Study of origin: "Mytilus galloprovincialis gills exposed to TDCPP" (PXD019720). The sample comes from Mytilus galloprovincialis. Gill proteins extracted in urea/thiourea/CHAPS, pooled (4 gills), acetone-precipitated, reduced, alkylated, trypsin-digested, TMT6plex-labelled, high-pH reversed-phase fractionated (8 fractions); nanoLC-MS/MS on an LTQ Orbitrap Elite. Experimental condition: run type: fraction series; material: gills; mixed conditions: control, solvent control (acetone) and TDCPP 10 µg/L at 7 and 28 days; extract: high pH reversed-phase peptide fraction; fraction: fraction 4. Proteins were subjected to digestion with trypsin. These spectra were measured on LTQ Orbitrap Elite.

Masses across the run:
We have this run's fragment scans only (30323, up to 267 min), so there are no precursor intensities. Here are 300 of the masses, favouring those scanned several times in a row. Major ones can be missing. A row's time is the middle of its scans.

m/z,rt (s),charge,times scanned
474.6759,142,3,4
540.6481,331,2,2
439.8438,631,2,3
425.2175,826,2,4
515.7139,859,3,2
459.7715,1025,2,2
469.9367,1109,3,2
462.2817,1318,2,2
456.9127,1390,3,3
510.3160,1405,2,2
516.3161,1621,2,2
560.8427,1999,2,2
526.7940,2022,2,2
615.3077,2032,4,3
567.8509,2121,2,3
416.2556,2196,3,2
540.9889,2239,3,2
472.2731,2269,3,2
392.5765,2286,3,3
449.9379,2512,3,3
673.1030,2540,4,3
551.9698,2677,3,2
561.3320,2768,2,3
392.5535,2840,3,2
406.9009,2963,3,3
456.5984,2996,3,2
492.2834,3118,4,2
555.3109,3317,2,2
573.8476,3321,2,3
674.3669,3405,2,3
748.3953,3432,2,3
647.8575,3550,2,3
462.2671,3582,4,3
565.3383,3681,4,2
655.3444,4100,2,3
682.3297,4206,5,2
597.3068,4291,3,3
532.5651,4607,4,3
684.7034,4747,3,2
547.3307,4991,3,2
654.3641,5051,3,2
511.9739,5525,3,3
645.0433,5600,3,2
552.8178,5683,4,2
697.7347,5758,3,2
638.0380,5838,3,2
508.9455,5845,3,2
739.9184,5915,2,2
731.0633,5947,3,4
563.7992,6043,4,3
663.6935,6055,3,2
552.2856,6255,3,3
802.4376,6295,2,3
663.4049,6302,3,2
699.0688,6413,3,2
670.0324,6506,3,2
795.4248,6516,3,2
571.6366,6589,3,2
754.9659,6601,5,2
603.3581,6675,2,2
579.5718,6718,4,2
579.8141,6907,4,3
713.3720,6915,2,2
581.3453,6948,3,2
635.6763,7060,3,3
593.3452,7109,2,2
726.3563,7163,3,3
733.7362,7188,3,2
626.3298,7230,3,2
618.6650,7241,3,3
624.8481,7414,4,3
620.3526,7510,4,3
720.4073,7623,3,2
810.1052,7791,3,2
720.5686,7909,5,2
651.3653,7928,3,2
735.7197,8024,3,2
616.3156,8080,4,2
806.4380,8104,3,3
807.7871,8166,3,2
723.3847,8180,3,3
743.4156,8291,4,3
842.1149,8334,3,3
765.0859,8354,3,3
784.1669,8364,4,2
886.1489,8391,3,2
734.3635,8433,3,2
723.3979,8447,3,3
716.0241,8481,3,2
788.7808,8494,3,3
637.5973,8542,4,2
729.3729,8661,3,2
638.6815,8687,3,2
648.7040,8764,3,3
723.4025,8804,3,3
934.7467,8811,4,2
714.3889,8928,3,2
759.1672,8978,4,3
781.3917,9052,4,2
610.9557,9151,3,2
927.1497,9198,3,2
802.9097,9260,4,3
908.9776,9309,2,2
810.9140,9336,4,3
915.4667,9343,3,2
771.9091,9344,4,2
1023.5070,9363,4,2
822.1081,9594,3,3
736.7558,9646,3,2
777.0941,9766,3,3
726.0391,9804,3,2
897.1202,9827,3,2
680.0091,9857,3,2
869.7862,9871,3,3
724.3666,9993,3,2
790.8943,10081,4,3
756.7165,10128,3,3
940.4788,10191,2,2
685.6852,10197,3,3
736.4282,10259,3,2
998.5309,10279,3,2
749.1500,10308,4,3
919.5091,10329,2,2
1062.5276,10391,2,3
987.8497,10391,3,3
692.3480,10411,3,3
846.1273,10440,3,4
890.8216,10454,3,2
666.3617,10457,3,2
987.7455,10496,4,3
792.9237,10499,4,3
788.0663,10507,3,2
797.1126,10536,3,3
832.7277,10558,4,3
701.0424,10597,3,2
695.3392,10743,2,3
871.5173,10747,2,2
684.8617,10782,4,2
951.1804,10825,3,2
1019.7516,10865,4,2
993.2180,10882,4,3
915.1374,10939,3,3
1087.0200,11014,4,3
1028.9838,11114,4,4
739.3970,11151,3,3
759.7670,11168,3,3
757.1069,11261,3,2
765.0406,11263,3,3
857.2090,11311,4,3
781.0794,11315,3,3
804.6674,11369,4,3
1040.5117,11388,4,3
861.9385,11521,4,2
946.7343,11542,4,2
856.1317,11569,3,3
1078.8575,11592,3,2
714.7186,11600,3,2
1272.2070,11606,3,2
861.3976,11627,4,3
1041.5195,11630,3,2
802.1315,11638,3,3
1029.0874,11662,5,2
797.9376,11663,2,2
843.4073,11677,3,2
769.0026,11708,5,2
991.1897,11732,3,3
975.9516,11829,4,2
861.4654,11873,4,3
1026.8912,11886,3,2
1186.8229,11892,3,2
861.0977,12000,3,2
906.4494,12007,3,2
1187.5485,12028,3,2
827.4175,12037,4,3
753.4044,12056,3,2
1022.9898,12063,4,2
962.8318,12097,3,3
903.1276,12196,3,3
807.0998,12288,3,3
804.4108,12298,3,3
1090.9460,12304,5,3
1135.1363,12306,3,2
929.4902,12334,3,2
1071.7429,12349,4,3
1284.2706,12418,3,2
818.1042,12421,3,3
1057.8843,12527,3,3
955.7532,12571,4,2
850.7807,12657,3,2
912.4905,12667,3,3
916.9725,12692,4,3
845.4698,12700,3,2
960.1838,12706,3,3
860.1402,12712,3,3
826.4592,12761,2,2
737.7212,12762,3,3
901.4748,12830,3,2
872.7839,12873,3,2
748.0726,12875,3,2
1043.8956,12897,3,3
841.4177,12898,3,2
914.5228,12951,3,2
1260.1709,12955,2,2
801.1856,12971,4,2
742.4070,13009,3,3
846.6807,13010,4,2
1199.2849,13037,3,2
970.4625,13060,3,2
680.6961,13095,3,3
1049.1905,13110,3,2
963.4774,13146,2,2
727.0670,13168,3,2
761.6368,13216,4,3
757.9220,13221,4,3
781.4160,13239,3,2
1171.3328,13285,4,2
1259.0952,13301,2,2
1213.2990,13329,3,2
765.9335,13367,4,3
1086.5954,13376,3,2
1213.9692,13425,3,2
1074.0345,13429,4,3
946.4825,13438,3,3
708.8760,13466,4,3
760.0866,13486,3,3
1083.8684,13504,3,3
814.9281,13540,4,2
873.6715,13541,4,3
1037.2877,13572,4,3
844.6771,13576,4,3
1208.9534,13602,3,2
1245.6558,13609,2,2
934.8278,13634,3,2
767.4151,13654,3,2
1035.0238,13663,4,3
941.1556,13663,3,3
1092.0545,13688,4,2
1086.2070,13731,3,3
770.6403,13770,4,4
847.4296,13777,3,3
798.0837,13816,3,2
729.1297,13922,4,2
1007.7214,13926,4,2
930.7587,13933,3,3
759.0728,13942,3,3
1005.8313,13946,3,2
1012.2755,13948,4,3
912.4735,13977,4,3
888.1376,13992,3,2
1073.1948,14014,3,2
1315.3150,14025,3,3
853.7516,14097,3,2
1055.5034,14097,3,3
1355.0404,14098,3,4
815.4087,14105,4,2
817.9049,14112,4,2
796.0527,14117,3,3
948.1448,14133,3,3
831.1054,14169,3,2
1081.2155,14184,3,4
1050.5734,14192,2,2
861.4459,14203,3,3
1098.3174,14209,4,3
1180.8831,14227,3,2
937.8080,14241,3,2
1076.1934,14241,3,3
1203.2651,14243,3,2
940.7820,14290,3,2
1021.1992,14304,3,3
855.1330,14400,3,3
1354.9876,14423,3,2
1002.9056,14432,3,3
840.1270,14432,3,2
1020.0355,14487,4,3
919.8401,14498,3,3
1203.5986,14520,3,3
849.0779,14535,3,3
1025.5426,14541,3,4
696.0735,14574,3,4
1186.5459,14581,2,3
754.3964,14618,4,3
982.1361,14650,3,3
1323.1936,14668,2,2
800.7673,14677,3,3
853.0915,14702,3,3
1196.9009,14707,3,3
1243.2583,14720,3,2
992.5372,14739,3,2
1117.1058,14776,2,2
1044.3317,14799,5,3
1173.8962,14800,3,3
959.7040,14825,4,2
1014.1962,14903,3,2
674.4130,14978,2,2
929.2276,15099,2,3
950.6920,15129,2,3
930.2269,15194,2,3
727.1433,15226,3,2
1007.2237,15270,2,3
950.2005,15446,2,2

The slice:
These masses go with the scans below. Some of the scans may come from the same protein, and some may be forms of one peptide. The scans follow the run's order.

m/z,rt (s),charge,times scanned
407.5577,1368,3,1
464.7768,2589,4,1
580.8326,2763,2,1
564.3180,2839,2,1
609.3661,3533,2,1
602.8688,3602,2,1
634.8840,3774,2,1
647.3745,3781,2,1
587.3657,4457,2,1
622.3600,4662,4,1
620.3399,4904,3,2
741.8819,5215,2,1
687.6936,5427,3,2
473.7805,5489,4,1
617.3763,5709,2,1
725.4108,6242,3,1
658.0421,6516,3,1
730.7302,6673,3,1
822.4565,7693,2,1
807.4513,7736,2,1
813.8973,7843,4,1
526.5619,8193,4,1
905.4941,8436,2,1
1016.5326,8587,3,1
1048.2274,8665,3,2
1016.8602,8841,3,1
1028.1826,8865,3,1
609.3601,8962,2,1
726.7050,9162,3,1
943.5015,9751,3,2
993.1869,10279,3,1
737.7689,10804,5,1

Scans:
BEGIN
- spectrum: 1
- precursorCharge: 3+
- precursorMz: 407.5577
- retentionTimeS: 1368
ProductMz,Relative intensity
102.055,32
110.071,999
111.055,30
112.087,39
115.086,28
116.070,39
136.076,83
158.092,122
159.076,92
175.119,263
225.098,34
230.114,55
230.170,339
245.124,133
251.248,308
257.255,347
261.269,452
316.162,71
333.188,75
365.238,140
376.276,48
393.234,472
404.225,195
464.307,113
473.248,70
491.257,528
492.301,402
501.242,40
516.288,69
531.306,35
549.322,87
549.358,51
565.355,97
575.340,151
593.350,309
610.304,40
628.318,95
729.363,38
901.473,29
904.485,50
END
Potential peptides:
- [+229.1629]-YVTHSAASR	firm
Peak assignments: imm H 110.07; imm R-NH3 112.09; imm Y 136.08; y1-NH3 158.09; int(SA) 159.08; y1 175.12; int(HS) 225.10; int(SAA) 230.11; cleaved tag 230.17; y2-NH3 245.12; y3-NH3 316.16; y3 333.19; a1 365.24; b1 393.23; y4 404.23; a2 464.31; y5-H2O 473.25; y5 491.26; b2 492.30; a3 565.36; b3-H2O 575.34; b3 593.35; y6-H2O 610.30; y6 628.32; y7 729.36

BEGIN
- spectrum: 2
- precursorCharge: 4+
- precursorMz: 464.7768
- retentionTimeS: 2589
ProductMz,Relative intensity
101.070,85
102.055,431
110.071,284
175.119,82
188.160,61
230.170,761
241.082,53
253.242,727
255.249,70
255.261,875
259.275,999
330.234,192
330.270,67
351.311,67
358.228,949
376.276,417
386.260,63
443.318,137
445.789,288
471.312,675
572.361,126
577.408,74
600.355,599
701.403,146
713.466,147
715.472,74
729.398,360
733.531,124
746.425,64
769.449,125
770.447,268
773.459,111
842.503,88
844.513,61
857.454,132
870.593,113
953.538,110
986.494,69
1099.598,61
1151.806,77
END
Potential peptides:
- [+229.1629]-QLEEQEHK[+229.1629]K[+229.1629]	firm
Peak assignments: imm Q 101.07; imm E 102.06; imm H 110.07; cleaved tag 230.17; a1 330.23; b1 358.23; y1 376.28; a2 443.32; b2 471.31; a3 572.36; b3 600.36; a4 701.40; b4 729.40; y2 733.53; b5 857.45; y3 870.59; b6 986.49

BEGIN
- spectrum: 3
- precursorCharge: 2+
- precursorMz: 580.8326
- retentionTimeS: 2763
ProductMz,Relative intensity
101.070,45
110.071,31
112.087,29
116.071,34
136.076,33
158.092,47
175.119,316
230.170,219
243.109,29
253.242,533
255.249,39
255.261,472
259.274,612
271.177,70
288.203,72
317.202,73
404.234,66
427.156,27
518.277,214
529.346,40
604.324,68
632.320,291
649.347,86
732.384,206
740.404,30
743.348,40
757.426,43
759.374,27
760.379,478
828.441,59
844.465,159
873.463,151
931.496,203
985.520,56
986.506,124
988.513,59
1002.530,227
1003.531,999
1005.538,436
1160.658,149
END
Potential peptides:
- [+229.1629]-SSNNQILR	firm
Peak assignments: imm Q 101.07; imm R-NH3 112.09; y1-NH3 158.09; y1 175.12; cleaved tag 230.17; y2-NH3 271.18; y2 288.20; b1 317.20; b2 404.23; b3 518.28; y4 529.35; a4 604.32; b4 632.32; a5 732.38; y6-NH3 740.40; b5-NH3 743.35; y6 757.43; b5 760.38; y7 844.47; b6 873.46; precursor 1160.66

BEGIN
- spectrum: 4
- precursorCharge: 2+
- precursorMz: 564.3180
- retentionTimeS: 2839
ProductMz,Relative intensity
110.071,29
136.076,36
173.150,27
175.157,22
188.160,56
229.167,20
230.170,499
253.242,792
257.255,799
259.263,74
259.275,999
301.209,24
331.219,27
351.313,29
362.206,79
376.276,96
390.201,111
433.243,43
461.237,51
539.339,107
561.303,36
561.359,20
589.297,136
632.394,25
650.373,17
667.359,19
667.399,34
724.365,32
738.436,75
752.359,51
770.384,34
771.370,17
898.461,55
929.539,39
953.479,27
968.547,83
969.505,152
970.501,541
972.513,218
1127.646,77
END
Potential peptides:
- [+42.0106]-FIGTQYK[+229.1629]	speculative
Peak assignments: imm Y 136.08; cleaved tag 230.17; y1 376.28; a4 433.24; b4 461.24; y2 539.34; a5 561.30; b5 589.30; y3-NH3 650.37; y3 667.40; a6 724.37; b6 752.36

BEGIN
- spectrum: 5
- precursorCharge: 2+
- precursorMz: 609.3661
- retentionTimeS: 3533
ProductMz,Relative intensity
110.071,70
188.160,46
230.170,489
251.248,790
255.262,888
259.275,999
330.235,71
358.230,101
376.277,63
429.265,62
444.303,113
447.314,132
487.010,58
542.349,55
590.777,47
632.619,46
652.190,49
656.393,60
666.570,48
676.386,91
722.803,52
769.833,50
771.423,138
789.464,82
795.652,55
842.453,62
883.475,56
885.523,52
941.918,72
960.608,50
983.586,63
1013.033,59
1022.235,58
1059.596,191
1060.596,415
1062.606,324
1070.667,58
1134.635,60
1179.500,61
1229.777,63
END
Potential peptides:
- [+229.1629]-QALNDAK[+229.1629]	good
Peak assignments: cleaved tag 230.17; a1 330.24; b1 358.23; y1 376.28; b2 429.27; y2 447.31; b3 542.35; b4 656.39; y4 676.39; b5 771.42; y5 789.46; b6 842.45

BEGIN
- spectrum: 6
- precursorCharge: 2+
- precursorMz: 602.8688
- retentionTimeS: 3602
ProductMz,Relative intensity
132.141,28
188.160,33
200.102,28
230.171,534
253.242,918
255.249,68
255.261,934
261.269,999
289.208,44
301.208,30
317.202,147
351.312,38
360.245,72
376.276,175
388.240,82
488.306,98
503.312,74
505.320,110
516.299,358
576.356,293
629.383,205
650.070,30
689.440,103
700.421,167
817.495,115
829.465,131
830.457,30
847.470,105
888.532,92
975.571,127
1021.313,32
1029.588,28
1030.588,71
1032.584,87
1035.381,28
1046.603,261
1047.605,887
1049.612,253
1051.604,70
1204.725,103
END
Potential peptides:
- [+229.1629]-SAQIAEK[+229.1629]	firm
Peak assignments: cleaved tag 230.17; a1 289.21; b1 317.20; a2 360.25; y1 376.28; b2 388.24; a3 488.31; y2 505.32; b3 516.30; y3 576.36; b4 629.38; y4 689.44; b5 700.42; y5 817.50; b6 829.47; y6 888.53; precursor 1204.73

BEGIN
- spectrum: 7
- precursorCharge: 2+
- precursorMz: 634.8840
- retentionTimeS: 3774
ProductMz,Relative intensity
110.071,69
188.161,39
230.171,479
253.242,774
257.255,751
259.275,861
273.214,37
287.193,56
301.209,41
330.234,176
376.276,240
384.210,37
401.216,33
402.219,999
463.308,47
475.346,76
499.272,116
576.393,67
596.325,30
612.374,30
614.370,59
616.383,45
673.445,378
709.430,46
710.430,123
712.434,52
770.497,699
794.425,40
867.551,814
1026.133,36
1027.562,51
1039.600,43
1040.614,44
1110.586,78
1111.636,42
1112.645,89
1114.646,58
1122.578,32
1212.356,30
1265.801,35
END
Potential peptides:
- [+229.1629]-GDPPPTVK[+229.1629]	firm
Peak assignments: cleaved tag 230.17; b1 287.19; y1 376.28; b2-H2O 384.21; b2 402.22; y2 475.35; b3 499.27; y3 576.39; b4 596.33; y4 673.45; y5 770.50; b6 794.43; y6 867.55

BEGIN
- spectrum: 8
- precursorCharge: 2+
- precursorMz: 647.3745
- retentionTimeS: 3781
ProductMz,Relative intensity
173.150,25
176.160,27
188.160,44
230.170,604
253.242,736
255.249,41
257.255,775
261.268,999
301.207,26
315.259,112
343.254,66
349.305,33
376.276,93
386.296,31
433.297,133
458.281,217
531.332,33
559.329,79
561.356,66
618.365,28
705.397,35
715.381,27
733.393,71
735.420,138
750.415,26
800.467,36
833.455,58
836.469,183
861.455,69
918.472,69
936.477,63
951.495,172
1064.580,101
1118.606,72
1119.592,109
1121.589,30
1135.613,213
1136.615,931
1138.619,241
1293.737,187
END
Potential peptides:
- [+229.1629]-LDTSSQGK[+229.1629]	good
Peak assignments: cleaved tag 230.17; a1 315.26; b1 343.25; y1 376.28; y2 433.30; b2 458.28; a3 531.33; b3 559.33; y3 561.36; a5 705.40; b5-H2O 715.38; b5 733.39; y5 735.42; a6 833.46; y6 836.47; b6 861.46; b7 918.47; y7 951.50; precursor 1293.74

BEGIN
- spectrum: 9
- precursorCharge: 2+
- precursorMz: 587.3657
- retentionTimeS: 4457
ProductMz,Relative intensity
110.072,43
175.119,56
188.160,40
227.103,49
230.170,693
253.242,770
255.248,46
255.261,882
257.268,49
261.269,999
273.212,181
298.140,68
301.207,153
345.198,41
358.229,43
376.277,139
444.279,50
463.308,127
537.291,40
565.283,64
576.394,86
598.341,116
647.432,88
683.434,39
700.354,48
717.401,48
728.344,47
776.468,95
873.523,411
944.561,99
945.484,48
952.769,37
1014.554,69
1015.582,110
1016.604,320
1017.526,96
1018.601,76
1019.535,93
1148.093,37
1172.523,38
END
Potential peptides:
- [+229.1629]-APEAISK[+229.1629]	firm
Peak assignments: cleaved tag 230.17; a1 273.21; int(PEA) 298.14; b1 301.21; y1 376.28; y2 463.31; y3 576.39; b4 598.34; y4 647.43; y5 776.47; y6 873.52

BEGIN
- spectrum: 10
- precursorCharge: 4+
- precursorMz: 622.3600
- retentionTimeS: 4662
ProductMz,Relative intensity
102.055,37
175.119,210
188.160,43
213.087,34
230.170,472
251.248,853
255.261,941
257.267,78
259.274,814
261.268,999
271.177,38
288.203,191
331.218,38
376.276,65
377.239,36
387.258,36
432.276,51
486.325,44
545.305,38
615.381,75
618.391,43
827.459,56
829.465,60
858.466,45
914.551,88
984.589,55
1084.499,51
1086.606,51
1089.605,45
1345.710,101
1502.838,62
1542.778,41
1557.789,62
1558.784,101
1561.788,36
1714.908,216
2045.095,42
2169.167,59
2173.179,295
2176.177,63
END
Potential peptides:
- [+229.1629]-GGAK[+229.1629]PDLTEEQK[+229.1629]QEIR	good
Peak assignments: imm E 102.06; y1 175.12; cleaved tag 230.17; y2-NH3 271.18; y2 288.20; a3 387.26; y4 545.31; b6 984.59; y10 1502.84; y12 1714.91

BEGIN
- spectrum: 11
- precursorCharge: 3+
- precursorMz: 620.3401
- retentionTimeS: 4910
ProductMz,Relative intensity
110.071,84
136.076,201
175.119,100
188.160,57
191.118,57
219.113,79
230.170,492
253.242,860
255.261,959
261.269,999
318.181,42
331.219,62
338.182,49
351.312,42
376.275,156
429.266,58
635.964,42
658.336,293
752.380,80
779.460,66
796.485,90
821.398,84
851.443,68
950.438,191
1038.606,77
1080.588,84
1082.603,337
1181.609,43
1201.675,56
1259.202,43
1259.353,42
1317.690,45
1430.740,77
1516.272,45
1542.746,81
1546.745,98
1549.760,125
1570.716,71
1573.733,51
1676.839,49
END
Potential peptides:
- [+229.1629]-AQNDYEITK[+229.1629]YR	firm
Peak assignments: imm Y 136.08; y1 175.12; cleaved tag 230.17; y2 338.18; b2 429.27; b4 658.34; y4-NH3 779.46; y4 796.49; b5 821.40; b6 950.44; y6 1038.61; y7 1201.68; y9 1430.74

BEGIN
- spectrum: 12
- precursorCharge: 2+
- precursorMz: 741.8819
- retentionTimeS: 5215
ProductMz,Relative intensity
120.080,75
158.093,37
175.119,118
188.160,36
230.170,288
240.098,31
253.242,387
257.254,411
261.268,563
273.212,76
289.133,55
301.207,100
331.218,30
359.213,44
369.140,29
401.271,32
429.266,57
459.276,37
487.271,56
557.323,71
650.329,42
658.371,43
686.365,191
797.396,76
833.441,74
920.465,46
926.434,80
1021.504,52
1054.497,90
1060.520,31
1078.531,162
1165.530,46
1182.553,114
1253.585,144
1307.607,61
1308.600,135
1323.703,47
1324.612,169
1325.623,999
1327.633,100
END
Potential peptides:
- [+229.1629]-AQQEFSTGVMR	firm
Peak assignments: imm F 120.08; y1-NH3 158.09; y1 175.12; cleaved tag 230.17; a1 273.21; y2-NH3 289.13; b1 301.21; a2 401.27; b2 429.27; b3 557.32; y6 650.33; a4 658.37; b4 686.37; y7 797.40; b5 833.44; b6 920.47; y8 926.43; b7 1021.50; y9 1054.50; b8-H2O 1060.52; b8 1078.53; y10-NH3 1165.53; y10 1182.55

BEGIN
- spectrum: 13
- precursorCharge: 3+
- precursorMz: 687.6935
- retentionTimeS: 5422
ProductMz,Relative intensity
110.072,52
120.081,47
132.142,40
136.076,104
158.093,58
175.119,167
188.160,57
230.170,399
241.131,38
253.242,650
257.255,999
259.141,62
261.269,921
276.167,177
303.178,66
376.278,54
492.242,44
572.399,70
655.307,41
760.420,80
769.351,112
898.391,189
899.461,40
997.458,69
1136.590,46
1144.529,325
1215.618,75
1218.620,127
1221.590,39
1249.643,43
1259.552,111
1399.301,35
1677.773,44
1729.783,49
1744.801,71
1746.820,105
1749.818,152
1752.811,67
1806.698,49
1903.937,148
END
Potential peptides:
- [+229.1629]-SK[+229.1629]QDFVENYSETR	firm
Peak assignments: imm F 120.08; imm Y 136.08; y1-NH3 158.09; y1 175.12; cleaved tag 230.17; y2-NH3 259.14; y2 276.17; y4 492.24; y5 655.31; y6 769.35; y7 898.39; y8 997.46; y9 1144.53; y10 1259.55

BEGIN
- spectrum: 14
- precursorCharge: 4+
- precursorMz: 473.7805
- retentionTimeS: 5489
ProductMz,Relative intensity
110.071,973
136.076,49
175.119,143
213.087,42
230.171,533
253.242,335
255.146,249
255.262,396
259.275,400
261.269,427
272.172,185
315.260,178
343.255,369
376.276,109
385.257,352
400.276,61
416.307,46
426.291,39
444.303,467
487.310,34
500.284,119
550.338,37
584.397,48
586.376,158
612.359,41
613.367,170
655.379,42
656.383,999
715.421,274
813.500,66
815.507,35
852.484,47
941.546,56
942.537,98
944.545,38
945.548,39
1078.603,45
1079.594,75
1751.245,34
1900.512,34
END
Potential peptides:
- [+229.1629]-ITPDHEK[+229.1629]LDIPR	firm
Peak assignments: imm H 110.07; y1 175.12; int(PD) 213.09; cleaved tag 230.17; y2-NH3 255.15; y2 272.17; a1 315.26; b1 343.26; y3 385.26; a2 416.31; b2-H2O 426.29; b2 444.30; int(EK[+229.1629]) 487.31; y4 500.28; y7^2 550.34; int(K[+229.1629]LD) 586.38; y5 613.37; b4 656.38; int(EK[+229.1629]LD) 715.42

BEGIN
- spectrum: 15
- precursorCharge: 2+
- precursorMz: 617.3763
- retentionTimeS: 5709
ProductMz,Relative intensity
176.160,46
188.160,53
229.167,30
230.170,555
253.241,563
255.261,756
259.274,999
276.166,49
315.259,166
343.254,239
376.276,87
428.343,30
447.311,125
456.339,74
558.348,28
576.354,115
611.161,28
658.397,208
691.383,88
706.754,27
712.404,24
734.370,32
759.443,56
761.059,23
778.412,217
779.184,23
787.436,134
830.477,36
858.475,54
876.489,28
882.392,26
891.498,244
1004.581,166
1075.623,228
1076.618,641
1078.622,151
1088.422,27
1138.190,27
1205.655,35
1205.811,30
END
Potential peptides:
- [+229.1629]-LLSDEAK[+229.1629]	firm
Peak assignments: cleaved tag 230.17; a1 315.26; b1 343.25; y1 376.28; a2 428.34; y2 447.31; b2 456.34; y3-H2O 558.35; y3 576.35; b4 658.40; y4 691.38; a5 759.44; y5 778.41; b5 787.44; a6 830.48; b6 858.48; y6 891.50

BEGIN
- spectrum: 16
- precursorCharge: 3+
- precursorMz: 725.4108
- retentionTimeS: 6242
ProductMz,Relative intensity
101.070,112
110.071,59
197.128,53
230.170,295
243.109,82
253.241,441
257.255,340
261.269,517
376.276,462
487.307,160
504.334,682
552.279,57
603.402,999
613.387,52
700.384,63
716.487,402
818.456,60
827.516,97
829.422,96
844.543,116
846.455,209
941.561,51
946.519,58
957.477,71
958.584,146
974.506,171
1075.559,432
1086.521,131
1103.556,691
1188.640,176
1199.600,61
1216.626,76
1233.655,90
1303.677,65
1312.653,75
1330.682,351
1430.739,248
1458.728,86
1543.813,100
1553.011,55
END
Potential peptides:
- [+229.1629]-RTETEQELNQIVQK[+229.1629]	firm
Peak assignments: imm Q 101.07; cleaved tag 230.17; int(NQ) 243.11; y1 376.28; y2-NH3 487.31; y2 504.33; b7^2 552.28; y3 603.40; b4-NH3 700.38; y4 716.49; a5 818.46; y5-NH3 827.52; b5-NH3 829.42; y5 844.54; b5 846.46; y6-NH3 941.56; a6 946.52; b6-NH3 957.48; y6 958.58; b6 974.51; a7 1075.56; b7-NH3 1086.52; b7 1103.56; a8 1188.64; b8-NH3 1199.60; b8 1216.63; b9-H2O 1312.65; b9 1330.68; a10 1430.74; b10 1458.73

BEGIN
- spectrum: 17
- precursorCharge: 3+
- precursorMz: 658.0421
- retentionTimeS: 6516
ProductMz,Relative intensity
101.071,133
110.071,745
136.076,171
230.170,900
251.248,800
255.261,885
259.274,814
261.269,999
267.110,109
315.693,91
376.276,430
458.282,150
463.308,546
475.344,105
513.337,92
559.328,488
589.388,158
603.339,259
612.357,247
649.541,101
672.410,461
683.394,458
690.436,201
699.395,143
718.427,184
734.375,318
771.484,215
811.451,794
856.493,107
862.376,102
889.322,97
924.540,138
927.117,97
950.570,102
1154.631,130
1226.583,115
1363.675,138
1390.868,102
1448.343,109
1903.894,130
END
Potential peptides:
- [+229.1629]-VEPGAQITEQNISK[+229.1629]	firm
Peak assignments: imm Q 101.07; cleaved tag 230.17; y1 376.28; b2 458.28; y2 463.31; b4 612.36; b5 683.39; y4 690.44; b6 811.45; b7 924.54; b9 1154.63

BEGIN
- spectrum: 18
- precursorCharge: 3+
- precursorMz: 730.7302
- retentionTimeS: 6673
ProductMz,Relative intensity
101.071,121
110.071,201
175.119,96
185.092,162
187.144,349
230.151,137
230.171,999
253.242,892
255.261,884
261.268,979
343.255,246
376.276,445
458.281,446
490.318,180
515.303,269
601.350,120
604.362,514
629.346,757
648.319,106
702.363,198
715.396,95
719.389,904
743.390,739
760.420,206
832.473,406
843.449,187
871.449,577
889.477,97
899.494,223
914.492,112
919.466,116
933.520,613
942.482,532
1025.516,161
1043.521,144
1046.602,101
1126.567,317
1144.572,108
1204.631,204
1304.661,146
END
Potential peptides:
- [+229.1629]-IDGNNQATTITIDNNK[+229.1629]	firm
Peak assignments: imm Q 101.07; cleaved tag 230.17; b1 343.26; y1 376.28; b2 458.28; y2 490.32; b3 515.30; a4 601.35; y3 604.36; b4 629.35; y4-NH3 702.36; y11-H2O^2 715.40; y4 719.39; b5 743.39; y5 832.47; a6 843.45; b6 871.45; a7 914.49; y6 933.52; b7 942.48; b8-H2O 1025.52; y7 1046.60; b9-H2O 1126.57; b9 1144.57

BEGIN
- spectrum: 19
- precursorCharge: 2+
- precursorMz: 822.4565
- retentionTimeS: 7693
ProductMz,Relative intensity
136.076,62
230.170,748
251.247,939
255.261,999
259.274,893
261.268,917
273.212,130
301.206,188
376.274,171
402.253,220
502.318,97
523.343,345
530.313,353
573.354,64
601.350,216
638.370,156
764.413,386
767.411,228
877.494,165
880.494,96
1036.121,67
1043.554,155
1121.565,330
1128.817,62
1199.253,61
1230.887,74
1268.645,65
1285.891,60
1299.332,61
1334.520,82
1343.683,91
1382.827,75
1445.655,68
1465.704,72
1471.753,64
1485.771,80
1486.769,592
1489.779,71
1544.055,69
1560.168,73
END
Potential peptides:
- [+229.1629]-ATQAYIEDFK[+229.1629]	firm
Peak assignments: imm Y 136.08; cleaved tag 230.17; a1 273.21; b1 301.21; y1 376.27; b2 402.25; a3 502.32; y2 523.34; b3 530.31; a4 573.35; b4 601.35; y3 638.37; b5 764.41; y4 767.41; b6 877.49; y5 880.49; y6 1043.55; b8 1121.57

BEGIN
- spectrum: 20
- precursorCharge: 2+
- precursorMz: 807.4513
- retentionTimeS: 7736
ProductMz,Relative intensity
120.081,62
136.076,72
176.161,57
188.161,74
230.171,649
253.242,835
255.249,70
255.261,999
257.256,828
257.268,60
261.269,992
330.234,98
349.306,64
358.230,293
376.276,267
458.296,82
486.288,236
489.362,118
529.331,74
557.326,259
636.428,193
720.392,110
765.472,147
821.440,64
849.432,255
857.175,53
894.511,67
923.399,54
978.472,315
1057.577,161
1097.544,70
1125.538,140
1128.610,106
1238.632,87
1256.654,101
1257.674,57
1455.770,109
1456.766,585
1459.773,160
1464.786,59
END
Potential peptides:
- [+229.1629]-QQAYEEFLK[+229.1629]	firm
Peak assignments: imm F 120.08; imm Y 136.08; cleaved tag 230.17; a1 330.23; b1 358.23; y1 376.28; a2 458.30; b2 486.29; y2 489.36; a3 529.33; b3 557.33; y3 636.43; b4 720.39; y4 765.47; a5 821.44; b5 849.43; y5 894.51; b6 978.47; y6 1057.58; a7 1097.54; b7 1125.54; y7 1128.61; b8 1238.63

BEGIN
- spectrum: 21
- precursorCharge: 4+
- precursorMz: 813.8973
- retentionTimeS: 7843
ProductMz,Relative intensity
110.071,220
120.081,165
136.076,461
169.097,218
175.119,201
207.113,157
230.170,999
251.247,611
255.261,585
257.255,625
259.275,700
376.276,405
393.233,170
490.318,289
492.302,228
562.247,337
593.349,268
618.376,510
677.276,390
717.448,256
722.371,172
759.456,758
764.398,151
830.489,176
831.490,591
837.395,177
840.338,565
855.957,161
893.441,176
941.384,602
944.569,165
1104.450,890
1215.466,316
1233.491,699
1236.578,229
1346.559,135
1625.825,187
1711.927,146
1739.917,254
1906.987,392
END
Against scan 1, this peptide measures about 2031.91 Da heavier. The peaks in common include scan 1's b1, b2, b3 and y1.
Potential peptides:
- [+229.1629]-YVTHSAASRPYYLPAIEYTYDEEER	firm
Peak assignments: imm H 110.07; imm Y 136.08; int(PA) 169.10; y1 175.12; cleaved tag 230.17; b1 393.23; b2 492.30; y4 562.25; b3 593.35; y5 677.28; y6 840.34; y7 941.38; y8 1104.45; y9 1233.49; b12 1625.83; b15 1906.99

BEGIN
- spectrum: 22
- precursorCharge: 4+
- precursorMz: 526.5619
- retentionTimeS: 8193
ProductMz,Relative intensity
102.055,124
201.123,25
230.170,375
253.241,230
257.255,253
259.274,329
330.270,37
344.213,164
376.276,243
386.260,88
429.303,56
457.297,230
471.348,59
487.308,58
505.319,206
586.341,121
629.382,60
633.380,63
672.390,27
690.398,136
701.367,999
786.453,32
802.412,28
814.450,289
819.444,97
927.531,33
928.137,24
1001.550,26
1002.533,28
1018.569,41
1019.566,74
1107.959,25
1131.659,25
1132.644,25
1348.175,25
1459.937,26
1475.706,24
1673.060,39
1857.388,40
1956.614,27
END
Potential peptides:
- [+229.1629]-NLEDLIK[+229.1629]EGQEK[+229.1629]	firm
Peak assignments: imm E 102.06; cleaved tag 230.17; b1 344.21; y1 376.28; a2 429.30; b2 457.30; int(IK[+229.1629]) 471.35; y2-H2O 487.31; y2 505.32; b3 586.34; y3 633.38; y4-H2O 672.39; y4 690.40; b4 701.37; a5 786.45; y5-NH3 802.41; b5 814.45; y5 819.44; b6 927.53

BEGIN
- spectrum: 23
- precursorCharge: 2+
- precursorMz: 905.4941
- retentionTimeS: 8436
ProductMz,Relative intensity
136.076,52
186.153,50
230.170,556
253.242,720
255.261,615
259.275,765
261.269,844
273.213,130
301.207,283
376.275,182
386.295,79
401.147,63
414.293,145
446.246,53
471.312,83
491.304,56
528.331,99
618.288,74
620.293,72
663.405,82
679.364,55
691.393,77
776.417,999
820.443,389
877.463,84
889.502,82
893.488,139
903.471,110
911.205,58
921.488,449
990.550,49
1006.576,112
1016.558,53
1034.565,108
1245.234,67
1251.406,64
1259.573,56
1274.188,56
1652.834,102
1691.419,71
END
Potential peptides:
- [+229.1629]-AIGGYETIPGMDK[+229.1629]	firm
Peak assignments: imm Y 136.08; cleaved tag 230.17; a1 273.21; b1 301.21; y1 376.28; a2 386.30; int(PGMD) 401.15; b2 414.29; b3 471.31; y2 491.30; b4 528.33; a5 663.41; y4 679.36; b5 691.39; y5 776.42; b6 820.44; y6 889.50; a7 893.49; b7-H2O 903.47; b7 921.49; y7 990.55; a8 1006.58; b8-H2O 1016.56; b8 1034.57

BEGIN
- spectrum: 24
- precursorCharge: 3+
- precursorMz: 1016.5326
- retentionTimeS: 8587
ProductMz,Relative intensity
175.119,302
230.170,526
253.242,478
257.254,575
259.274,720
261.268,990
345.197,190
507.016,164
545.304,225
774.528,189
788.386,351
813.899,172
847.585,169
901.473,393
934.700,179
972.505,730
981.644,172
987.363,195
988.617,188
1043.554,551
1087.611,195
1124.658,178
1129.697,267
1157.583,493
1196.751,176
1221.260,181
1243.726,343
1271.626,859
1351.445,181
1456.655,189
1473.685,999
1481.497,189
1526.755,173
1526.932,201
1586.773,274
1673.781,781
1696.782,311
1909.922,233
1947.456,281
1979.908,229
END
Potential peptides:
- [+229.1629]-DK[+229.1629]VQSLNMSLSDNNAALNELQER	firm
Peak assignments: y1 175.12; cleaved tag 230.17; b1 345.20; y4 545.30; y6 788.39; y7 901.47; y8 972.51; y9 1043.55; b6 1129.70; y10 1157.58; b7 1243.73; y11 1271.63; y13-NH3 1456.66; y13 1473.69; y14 1586.77; y15 1673.78

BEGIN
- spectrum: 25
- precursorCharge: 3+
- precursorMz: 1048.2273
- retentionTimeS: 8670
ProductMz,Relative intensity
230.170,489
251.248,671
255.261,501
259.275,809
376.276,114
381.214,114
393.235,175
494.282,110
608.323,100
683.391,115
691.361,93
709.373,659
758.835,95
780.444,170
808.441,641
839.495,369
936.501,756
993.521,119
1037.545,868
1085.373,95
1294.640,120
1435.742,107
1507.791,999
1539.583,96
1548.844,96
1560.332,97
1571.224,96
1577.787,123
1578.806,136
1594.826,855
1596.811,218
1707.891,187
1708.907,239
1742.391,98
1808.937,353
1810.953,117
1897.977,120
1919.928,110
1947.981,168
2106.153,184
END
Potential peptides:
- [+229.1629]-YTGGTVQTPSLTISPVEEVDRGSYK[+229.1629]	firm
Peak assignments: cleaved tag 230.17; y1 376.28; b1 393.24; b2 494.28; b4 608.32; y4 683.39; b5-H2O 691.36; b5 709.37; a6 780.44; b6 808.44; y5 839.50; b7 936.50; b8 1037.55; y9-NH3 1294.64; y11 1507.79; b13 1548.84; y12-NH3 1577.79; y12 1594.83; y13 1707.89; y13 M+1 1708.91; y14 1808.94

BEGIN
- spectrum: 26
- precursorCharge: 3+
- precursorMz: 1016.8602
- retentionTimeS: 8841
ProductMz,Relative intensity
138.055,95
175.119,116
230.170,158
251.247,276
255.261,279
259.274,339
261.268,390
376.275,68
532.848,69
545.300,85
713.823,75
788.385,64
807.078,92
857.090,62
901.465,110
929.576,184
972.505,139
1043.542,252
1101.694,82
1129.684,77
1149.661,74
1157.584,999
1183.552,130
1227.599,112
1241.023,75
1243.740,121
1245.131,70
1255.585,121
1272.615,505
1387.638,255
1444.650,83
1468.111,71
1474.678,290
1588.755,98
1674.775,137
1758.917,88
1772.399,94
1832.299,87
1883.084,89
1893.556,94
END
Against scan 24, this peptide measures about 0.98 Da heavier. The peaks in common include scan 24's b7, y1, y4, y6, y7, y8, y9 and y10. Moved by the same mass: that scan's y11 to 1272.62, y13 to 1474.68, y15 to 1674.78.
Potential peptides:
- [+229.1629]-DK[+229.1629]VQSLNMSLSDN[+0.9840]NAALNELQER	good
- [+229.1629]-DK[+229.1629]VQSLNMSLSDNN[+0.9840]AALNELQER	speculative
Peak assignments, assuming the first: y1 175.12; cleaved tag 230.17; y4 545.30; y6 788.39; y7 901.47; b4 929.58; y8 972.51; y9 1043.54; a6 1101.69; b6 1129.68; y10 1157.58; b7 1243.74; y11-NH3 1255.59; y11 1272.62; y12 1387.64; y13 1474.68; y15 1674.78; b12-H2O 1758.92

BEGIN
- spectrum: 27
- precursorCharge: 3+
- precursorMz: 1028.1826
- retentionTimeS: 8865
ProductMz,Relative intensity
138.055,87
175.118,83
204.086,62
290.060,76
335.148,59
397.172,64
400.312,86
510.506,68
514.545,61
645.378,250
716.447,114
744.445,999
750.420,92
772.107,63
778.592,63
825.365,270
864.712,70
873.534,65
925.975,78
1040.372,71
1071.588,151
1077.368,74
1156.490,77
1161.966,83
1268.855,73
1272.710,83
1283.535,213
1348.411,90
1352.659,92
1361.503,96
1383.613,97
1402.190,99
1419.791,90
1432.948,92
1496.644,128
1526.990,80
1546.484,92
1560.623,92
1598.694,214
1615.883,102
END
Potential peptides:
- [+229.1629]-LSGGTVPTESLTITNVQQSDGGNYVC[+57.0215]R	good
Peak assignments: y1 175.12; y2 335.15; b5 645.38; a6 716.45; b6 744.45; y7 825.37; b9 1071.59; y11 1283.54; y13 1496.64

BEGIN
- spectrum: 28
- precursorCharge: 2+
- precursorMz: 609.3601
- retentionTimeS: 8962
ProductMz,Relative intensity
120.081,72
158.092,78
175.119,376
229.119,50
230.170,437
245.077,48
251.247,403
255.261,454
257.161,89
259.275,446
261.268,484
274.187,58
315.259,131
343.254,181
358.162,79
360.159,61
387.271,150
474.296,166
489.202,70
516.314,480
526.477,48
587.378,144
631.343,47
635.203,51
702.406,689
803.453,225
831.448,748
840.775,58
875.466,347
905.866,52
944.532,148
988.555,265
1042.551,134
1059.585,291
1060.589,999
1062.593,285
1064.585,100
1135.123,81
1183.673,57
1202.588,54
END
Potential peptides:
- [+229.1629]-LMIDEIVR	firm
Peak assignments: y1-NH3 158.09; y1 175.12; int(ID) 229.12; cleaved tag 230.17; int(DE) 245.08; y2-NH3 257.16; y2 274.19; a1 315.26; b1 343.25; int(IDE) 358.16; int(MID) 360.16; y3 387.27; b2 474.30; int(MIDE) 489.20; y4 516.31; b3 587.38; y5 631.34; b4 702.41; a5 803.45; b5 831.45; y7 875.47; b6 944.53

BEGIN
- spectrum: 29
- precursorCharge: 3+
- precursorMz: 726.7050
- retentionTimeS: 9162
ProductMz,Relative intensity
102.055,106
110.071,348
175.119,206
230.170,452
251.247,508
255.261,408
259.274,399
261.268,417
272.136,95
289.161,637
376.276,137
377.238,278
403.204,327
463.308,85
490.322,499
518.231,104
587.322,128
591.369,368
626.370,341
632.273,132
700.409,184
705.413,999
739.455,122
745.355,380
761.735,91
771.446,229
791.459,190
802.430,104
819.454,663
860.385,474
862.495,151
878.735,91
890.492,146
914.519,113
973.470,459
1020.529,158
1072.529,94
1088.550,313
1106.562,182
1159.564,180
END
Potential peptides:
- [+229.1629]-FITNNAESVIDINN[+0.9840]NNR	fair
- [+229.1629]-FITNNAESVIDINNN[+0.9840]NR	speculative
Peak assignments, assuming the first: imm E 102.06; y1 175.12; cleaved tag 230.17; y2-NH3 272.14; y2 289.16; b1 377.24; y3 403.20; b2 490.32; y4 518.23; b3 591.37; y5 632.27; b4 705.41; y6 745.36; a5 791.46; b5-NH3 802.43; b5 819.45; y7 860.39; a6 862.50; b6 890.49; y8 973.47; y9 1072.53; b8-H2O 1088.55; b8 1106.56; y10 1159.56

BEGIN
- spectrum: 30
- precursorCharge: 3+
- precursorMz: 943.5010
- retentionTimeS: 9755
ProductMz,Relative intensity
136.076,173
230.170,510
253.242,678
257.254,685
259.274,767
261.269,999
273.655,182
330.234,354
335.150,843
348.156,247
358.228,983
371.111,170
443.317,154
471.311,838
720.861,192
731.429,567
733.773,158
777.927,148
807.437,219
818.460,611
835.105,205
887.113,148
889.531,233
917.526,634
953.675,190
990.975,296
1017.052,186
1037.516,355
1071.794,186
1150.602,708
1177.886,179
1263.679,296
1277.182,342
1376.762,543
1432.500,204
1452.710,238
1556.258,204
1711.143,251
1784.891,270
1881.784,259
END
Potential peptides:
- [+229.1629]-QIPYSVQEYDLLLTEK[+229.1629]DC[+57.0215]R	firm
Peak assignments: imm Y 136.08; cleaved tag 230.17; a1 330.23; y2 335.15; int(PYS) 348.16; b1 358.23; a2 443.32; b2 471.31; b4 731.43; y4 807.44; b5 818.46; a6 889.53; b6 917.53; y6 1037.52; y7 1150.60; y8 1263.68; y9 1376.76; b10 1452.71

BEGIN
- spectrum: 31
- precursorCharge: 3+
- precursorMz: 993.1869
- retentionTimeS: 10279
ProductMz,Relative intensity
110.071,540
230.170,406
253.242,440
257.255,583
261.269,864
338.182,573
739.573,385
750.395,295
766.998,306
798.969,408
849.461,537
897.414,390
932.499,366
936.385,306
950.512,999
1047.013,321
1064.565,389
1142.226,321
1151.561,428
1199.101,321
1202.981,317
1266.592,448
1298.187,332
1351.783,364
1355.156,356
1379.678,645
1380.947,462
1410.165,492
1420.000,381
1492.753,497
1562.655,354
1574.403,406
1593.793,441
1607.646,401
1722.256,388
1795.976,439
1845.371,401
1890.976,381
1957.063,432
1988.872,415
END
Potential peptides:
- [+229.1629]-YQGATVTHPSLTILDLQASDIADYR	good
Peak assignments: imm H 110.07; cleaved tag 230.17; y2 338.18; b5 750.40; b6 849.46; b7-H2O 932.50; b7 950.51; y10 1151.56; y11 1266.59; y12 1379.68; y13 1492.75; y14 1593.79; y17 1890.98

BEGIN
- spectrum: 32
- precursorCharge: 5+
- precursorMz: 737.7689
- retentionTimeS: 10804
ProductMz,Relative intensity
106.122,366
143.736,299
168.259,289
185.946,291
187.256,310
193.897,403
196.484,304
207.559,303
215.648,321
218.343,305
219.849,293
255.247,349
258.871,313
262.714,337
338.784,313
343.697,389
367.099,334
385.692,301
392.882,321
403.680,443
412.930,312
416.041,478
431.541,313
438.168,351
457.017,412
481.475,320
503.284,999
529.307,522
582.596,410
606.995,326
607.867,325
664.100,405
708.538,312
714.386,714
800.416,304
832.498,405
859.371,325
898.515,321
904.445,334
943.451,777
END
Potential peptides:
- [+229.1629]-IC[+57.0215]PNNDVTTQVSQEC[+57.0215]LDQNVLELAGQPGVTR	tentative
Peak assignments: b2 503.28; y5 529.31; b4 714.39; y9 898.52; b6 943.45

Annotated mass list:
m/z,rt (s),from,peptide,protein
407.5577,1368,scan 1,[+229.1629]-YVTHSAASR,Hemicentin (A0A8B6GHQ6)
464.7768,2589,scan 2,[+229.1629]-QLEEQEHK[+229.1629]K[+229.1629],Meiosis-specific nuclear structural protein 1 (A0A8B6FQY4)
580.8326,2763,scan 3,[+229.1629]-SSNNQILR,Hemicentin (A0A8B6GHQ6)
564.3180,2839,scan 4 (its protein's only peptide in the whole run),[+42.0106]-FIGTQYK[+229.1629] (only a guess),"Hephaestin (A0A8B6C9J6), if the peptide is right (rests on one peptide)"
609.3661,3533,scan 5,[+229.1629]-QALNDAK[+229.1629],Rootletin (A0A8B6DRF6)
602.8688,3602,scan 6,[+229.1629]-SAQIAEK[+229.1629],Meiosis-specific nuclear structural protein 1 (A0A8B6FQY4)
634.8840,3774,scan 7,[+229.1629]-GDPPPTVK[+229.1629],Hemicentin (A0A8B6GHQ6)
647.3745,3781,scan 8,[+229.1629]-LDTSSQGK[+229.1629],Dynein heavy chain tail domain-containing protein (A0A8B6FLH4)
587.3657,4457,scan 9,[+229.1629]-APEAISK[+229.1629],Cleavage stimulation factor subunit 2 (A0A8B6CNP0)
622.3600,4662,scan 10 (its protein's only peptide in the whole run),[+229.1629]-GGAK[+229.1629]PDLTEEQK[+229.1629]QEIR,Centrin-1 (A0A8B6BX68) (rests on one peptide)
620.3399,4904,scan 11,[+229.1629]-AQNDYEITK[+229.1629]YR,Hemicentin (A0A8B6GHQ6)
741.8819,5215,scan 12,[+229.1629]-AQQEFSTGVMR,Secretory carrier-associated membrane protein (A0A8B6C9U9)
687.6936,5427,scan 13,[+229.1629]-SK[+229.1629]QDFVENYSETR,Rho GTPase-activating protein 5 (A0A8B6EHE7)
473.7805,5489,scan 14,[+229.1629]-ITPDHEK[+229.1629]LDIPR,Hemicentin (A0A8B6GHQ6)
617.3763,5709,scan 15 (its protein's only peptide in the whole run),[+229.1629]-LLSDEAK[+229.1629],"Methylmalonyl-CoA epimerase, mitochondrial (A0A8B6GJD7) (rests on one peptide)"
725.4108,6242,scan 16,[+229.1629]-RTETEQELNQIVQK[+229.1629],Rootletin (A0A8B6DRF6)
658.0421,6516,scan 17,[+229.1629]-VEPGAQITEQNISK[+229.1629],Dynein heavy chain tail domain-containing protein (A0A8B6FLH4)
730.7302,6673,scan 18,[+229.1629]-IDGNNQATTITIDNNK[+229.1629],Hemicentin (A0A8B6GHQ6)
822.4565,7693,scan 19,[+229.1629]-ATQAYIEDFK[+229.1629],Meiosis-specific nuclear structural protein 1 (A0A8B6FQY4)
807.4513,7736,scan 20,[+229.1629]-QQAYEEFLK[+229.1629],Meiosis-specific nuclear structural protein 1 (A0A8B6FQY4)
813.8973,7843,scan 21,[+229.1629]-YVTHSAASRPYYLPAIEYTYDEEER,Hemicentin (A0A8B6GHQ6)
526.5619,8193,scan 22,[+229.1629]-NLEDLIK[+229.1629]EGQEK[+229.1629],Large ribosomal subunit protein P2 (B6ZCB1)
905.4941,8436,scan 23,[+229.1629]-AIGGYETIPGMDK[+229.1629],Chitin-binding type-4 domain-containing protein (A0A3R5SNF3)
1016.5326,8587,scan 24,[+229.1629]-DK[+229.1629]VQSLNMSLSDNNAALNELQER,Rootletin (A0A8B6DRF6)
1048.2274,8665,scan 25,[+229.1629]-YTGGTVQTPSLTISPVEEVDRGSYK[+229.1629],Hemicentin (A0A8B6GHQ6)
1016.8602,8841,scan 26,[+229.1629]-DK[+229.1629]VQSLNMSLSDN[+0.9840]NAALNELQER (site uncertain),Rootletin (A0A8B6DRF6)
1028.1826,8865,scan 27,[+229.1629]-LSGGTVPTESLTITNVQQSDGGNYVC[+57.0215]R,Hemicentin (A0A8B6GHQ6)
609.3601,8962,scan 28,[+229.1629]-LMIDEIVR,Meiosis-specific nuclear structural protein 1 (A0A8B6FQY4)
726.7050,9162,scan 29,[+229.1629]-FITNNAESVIDINN[+0.9840]NNR (site uncertain),Hemicentin (A0A8B6GHQ6)
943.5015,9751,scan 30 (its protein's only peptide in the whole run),[+229.1629]-QIPYSVQEYDLLLTEK[+229.1629]DC[+57.0215]R,NADH dehydrogenase [ubiquinone] 1 alpha subcomplex subunit 6 (A0A8B6HE36) (rests on one peptide)
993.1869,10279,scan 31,[+229.1629]-YQGATVTHPSLTILDLQASDIADYR,Hemicentin (A0A8B6GHQ6)
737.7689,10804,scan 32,[+229.1629]-IC[+57.0215]PNNDVTTQVSQEC[+57.0215]LDQNVLELAGQPGVTR (uncertain),"Chitin-binding type-4 domain-containing protein (A0A3R5SNF3), if the peptide is right"

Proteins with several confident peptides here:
- Scans 1, 3, 7, 11, 14, 18, 21, 25, 27, 29 and 31: 11 peptides of Hemicentin (MGAL_10B052986, A0A8B6GHQ6). These scans cover residues 58-65, 280-306, 474-481, 2326-2341, 3438-3479, 3640-3664, 3920-3931, 3965-3975 and 3987-4011 of its 4073 residues.
- Scans 2, 6, 19, 20 and 28: 5 peptides of Meiosis-specific nuclear structural protein 1 (MGAL_10B002829, A0A8B6FQY4). These scans cover residues 136-142, 192-209, 212-219 and 275-284 of its 537 residues.
- Scans 5, 16, 24 and 26: 3 peptides of Rootletin (MGAL_10B000947, A0A8B6DRF6). These scans cover residues 55-77, 104-110 and 151-164 of its 210 residues.
- Scans 8 and 17: 2 peptides of Dynein heavy chain tail domain-containing protein (MGAL_10B018275, A0A8B6FLH4). These scans cover residues 159-172 and 179-186 of its 420 residues.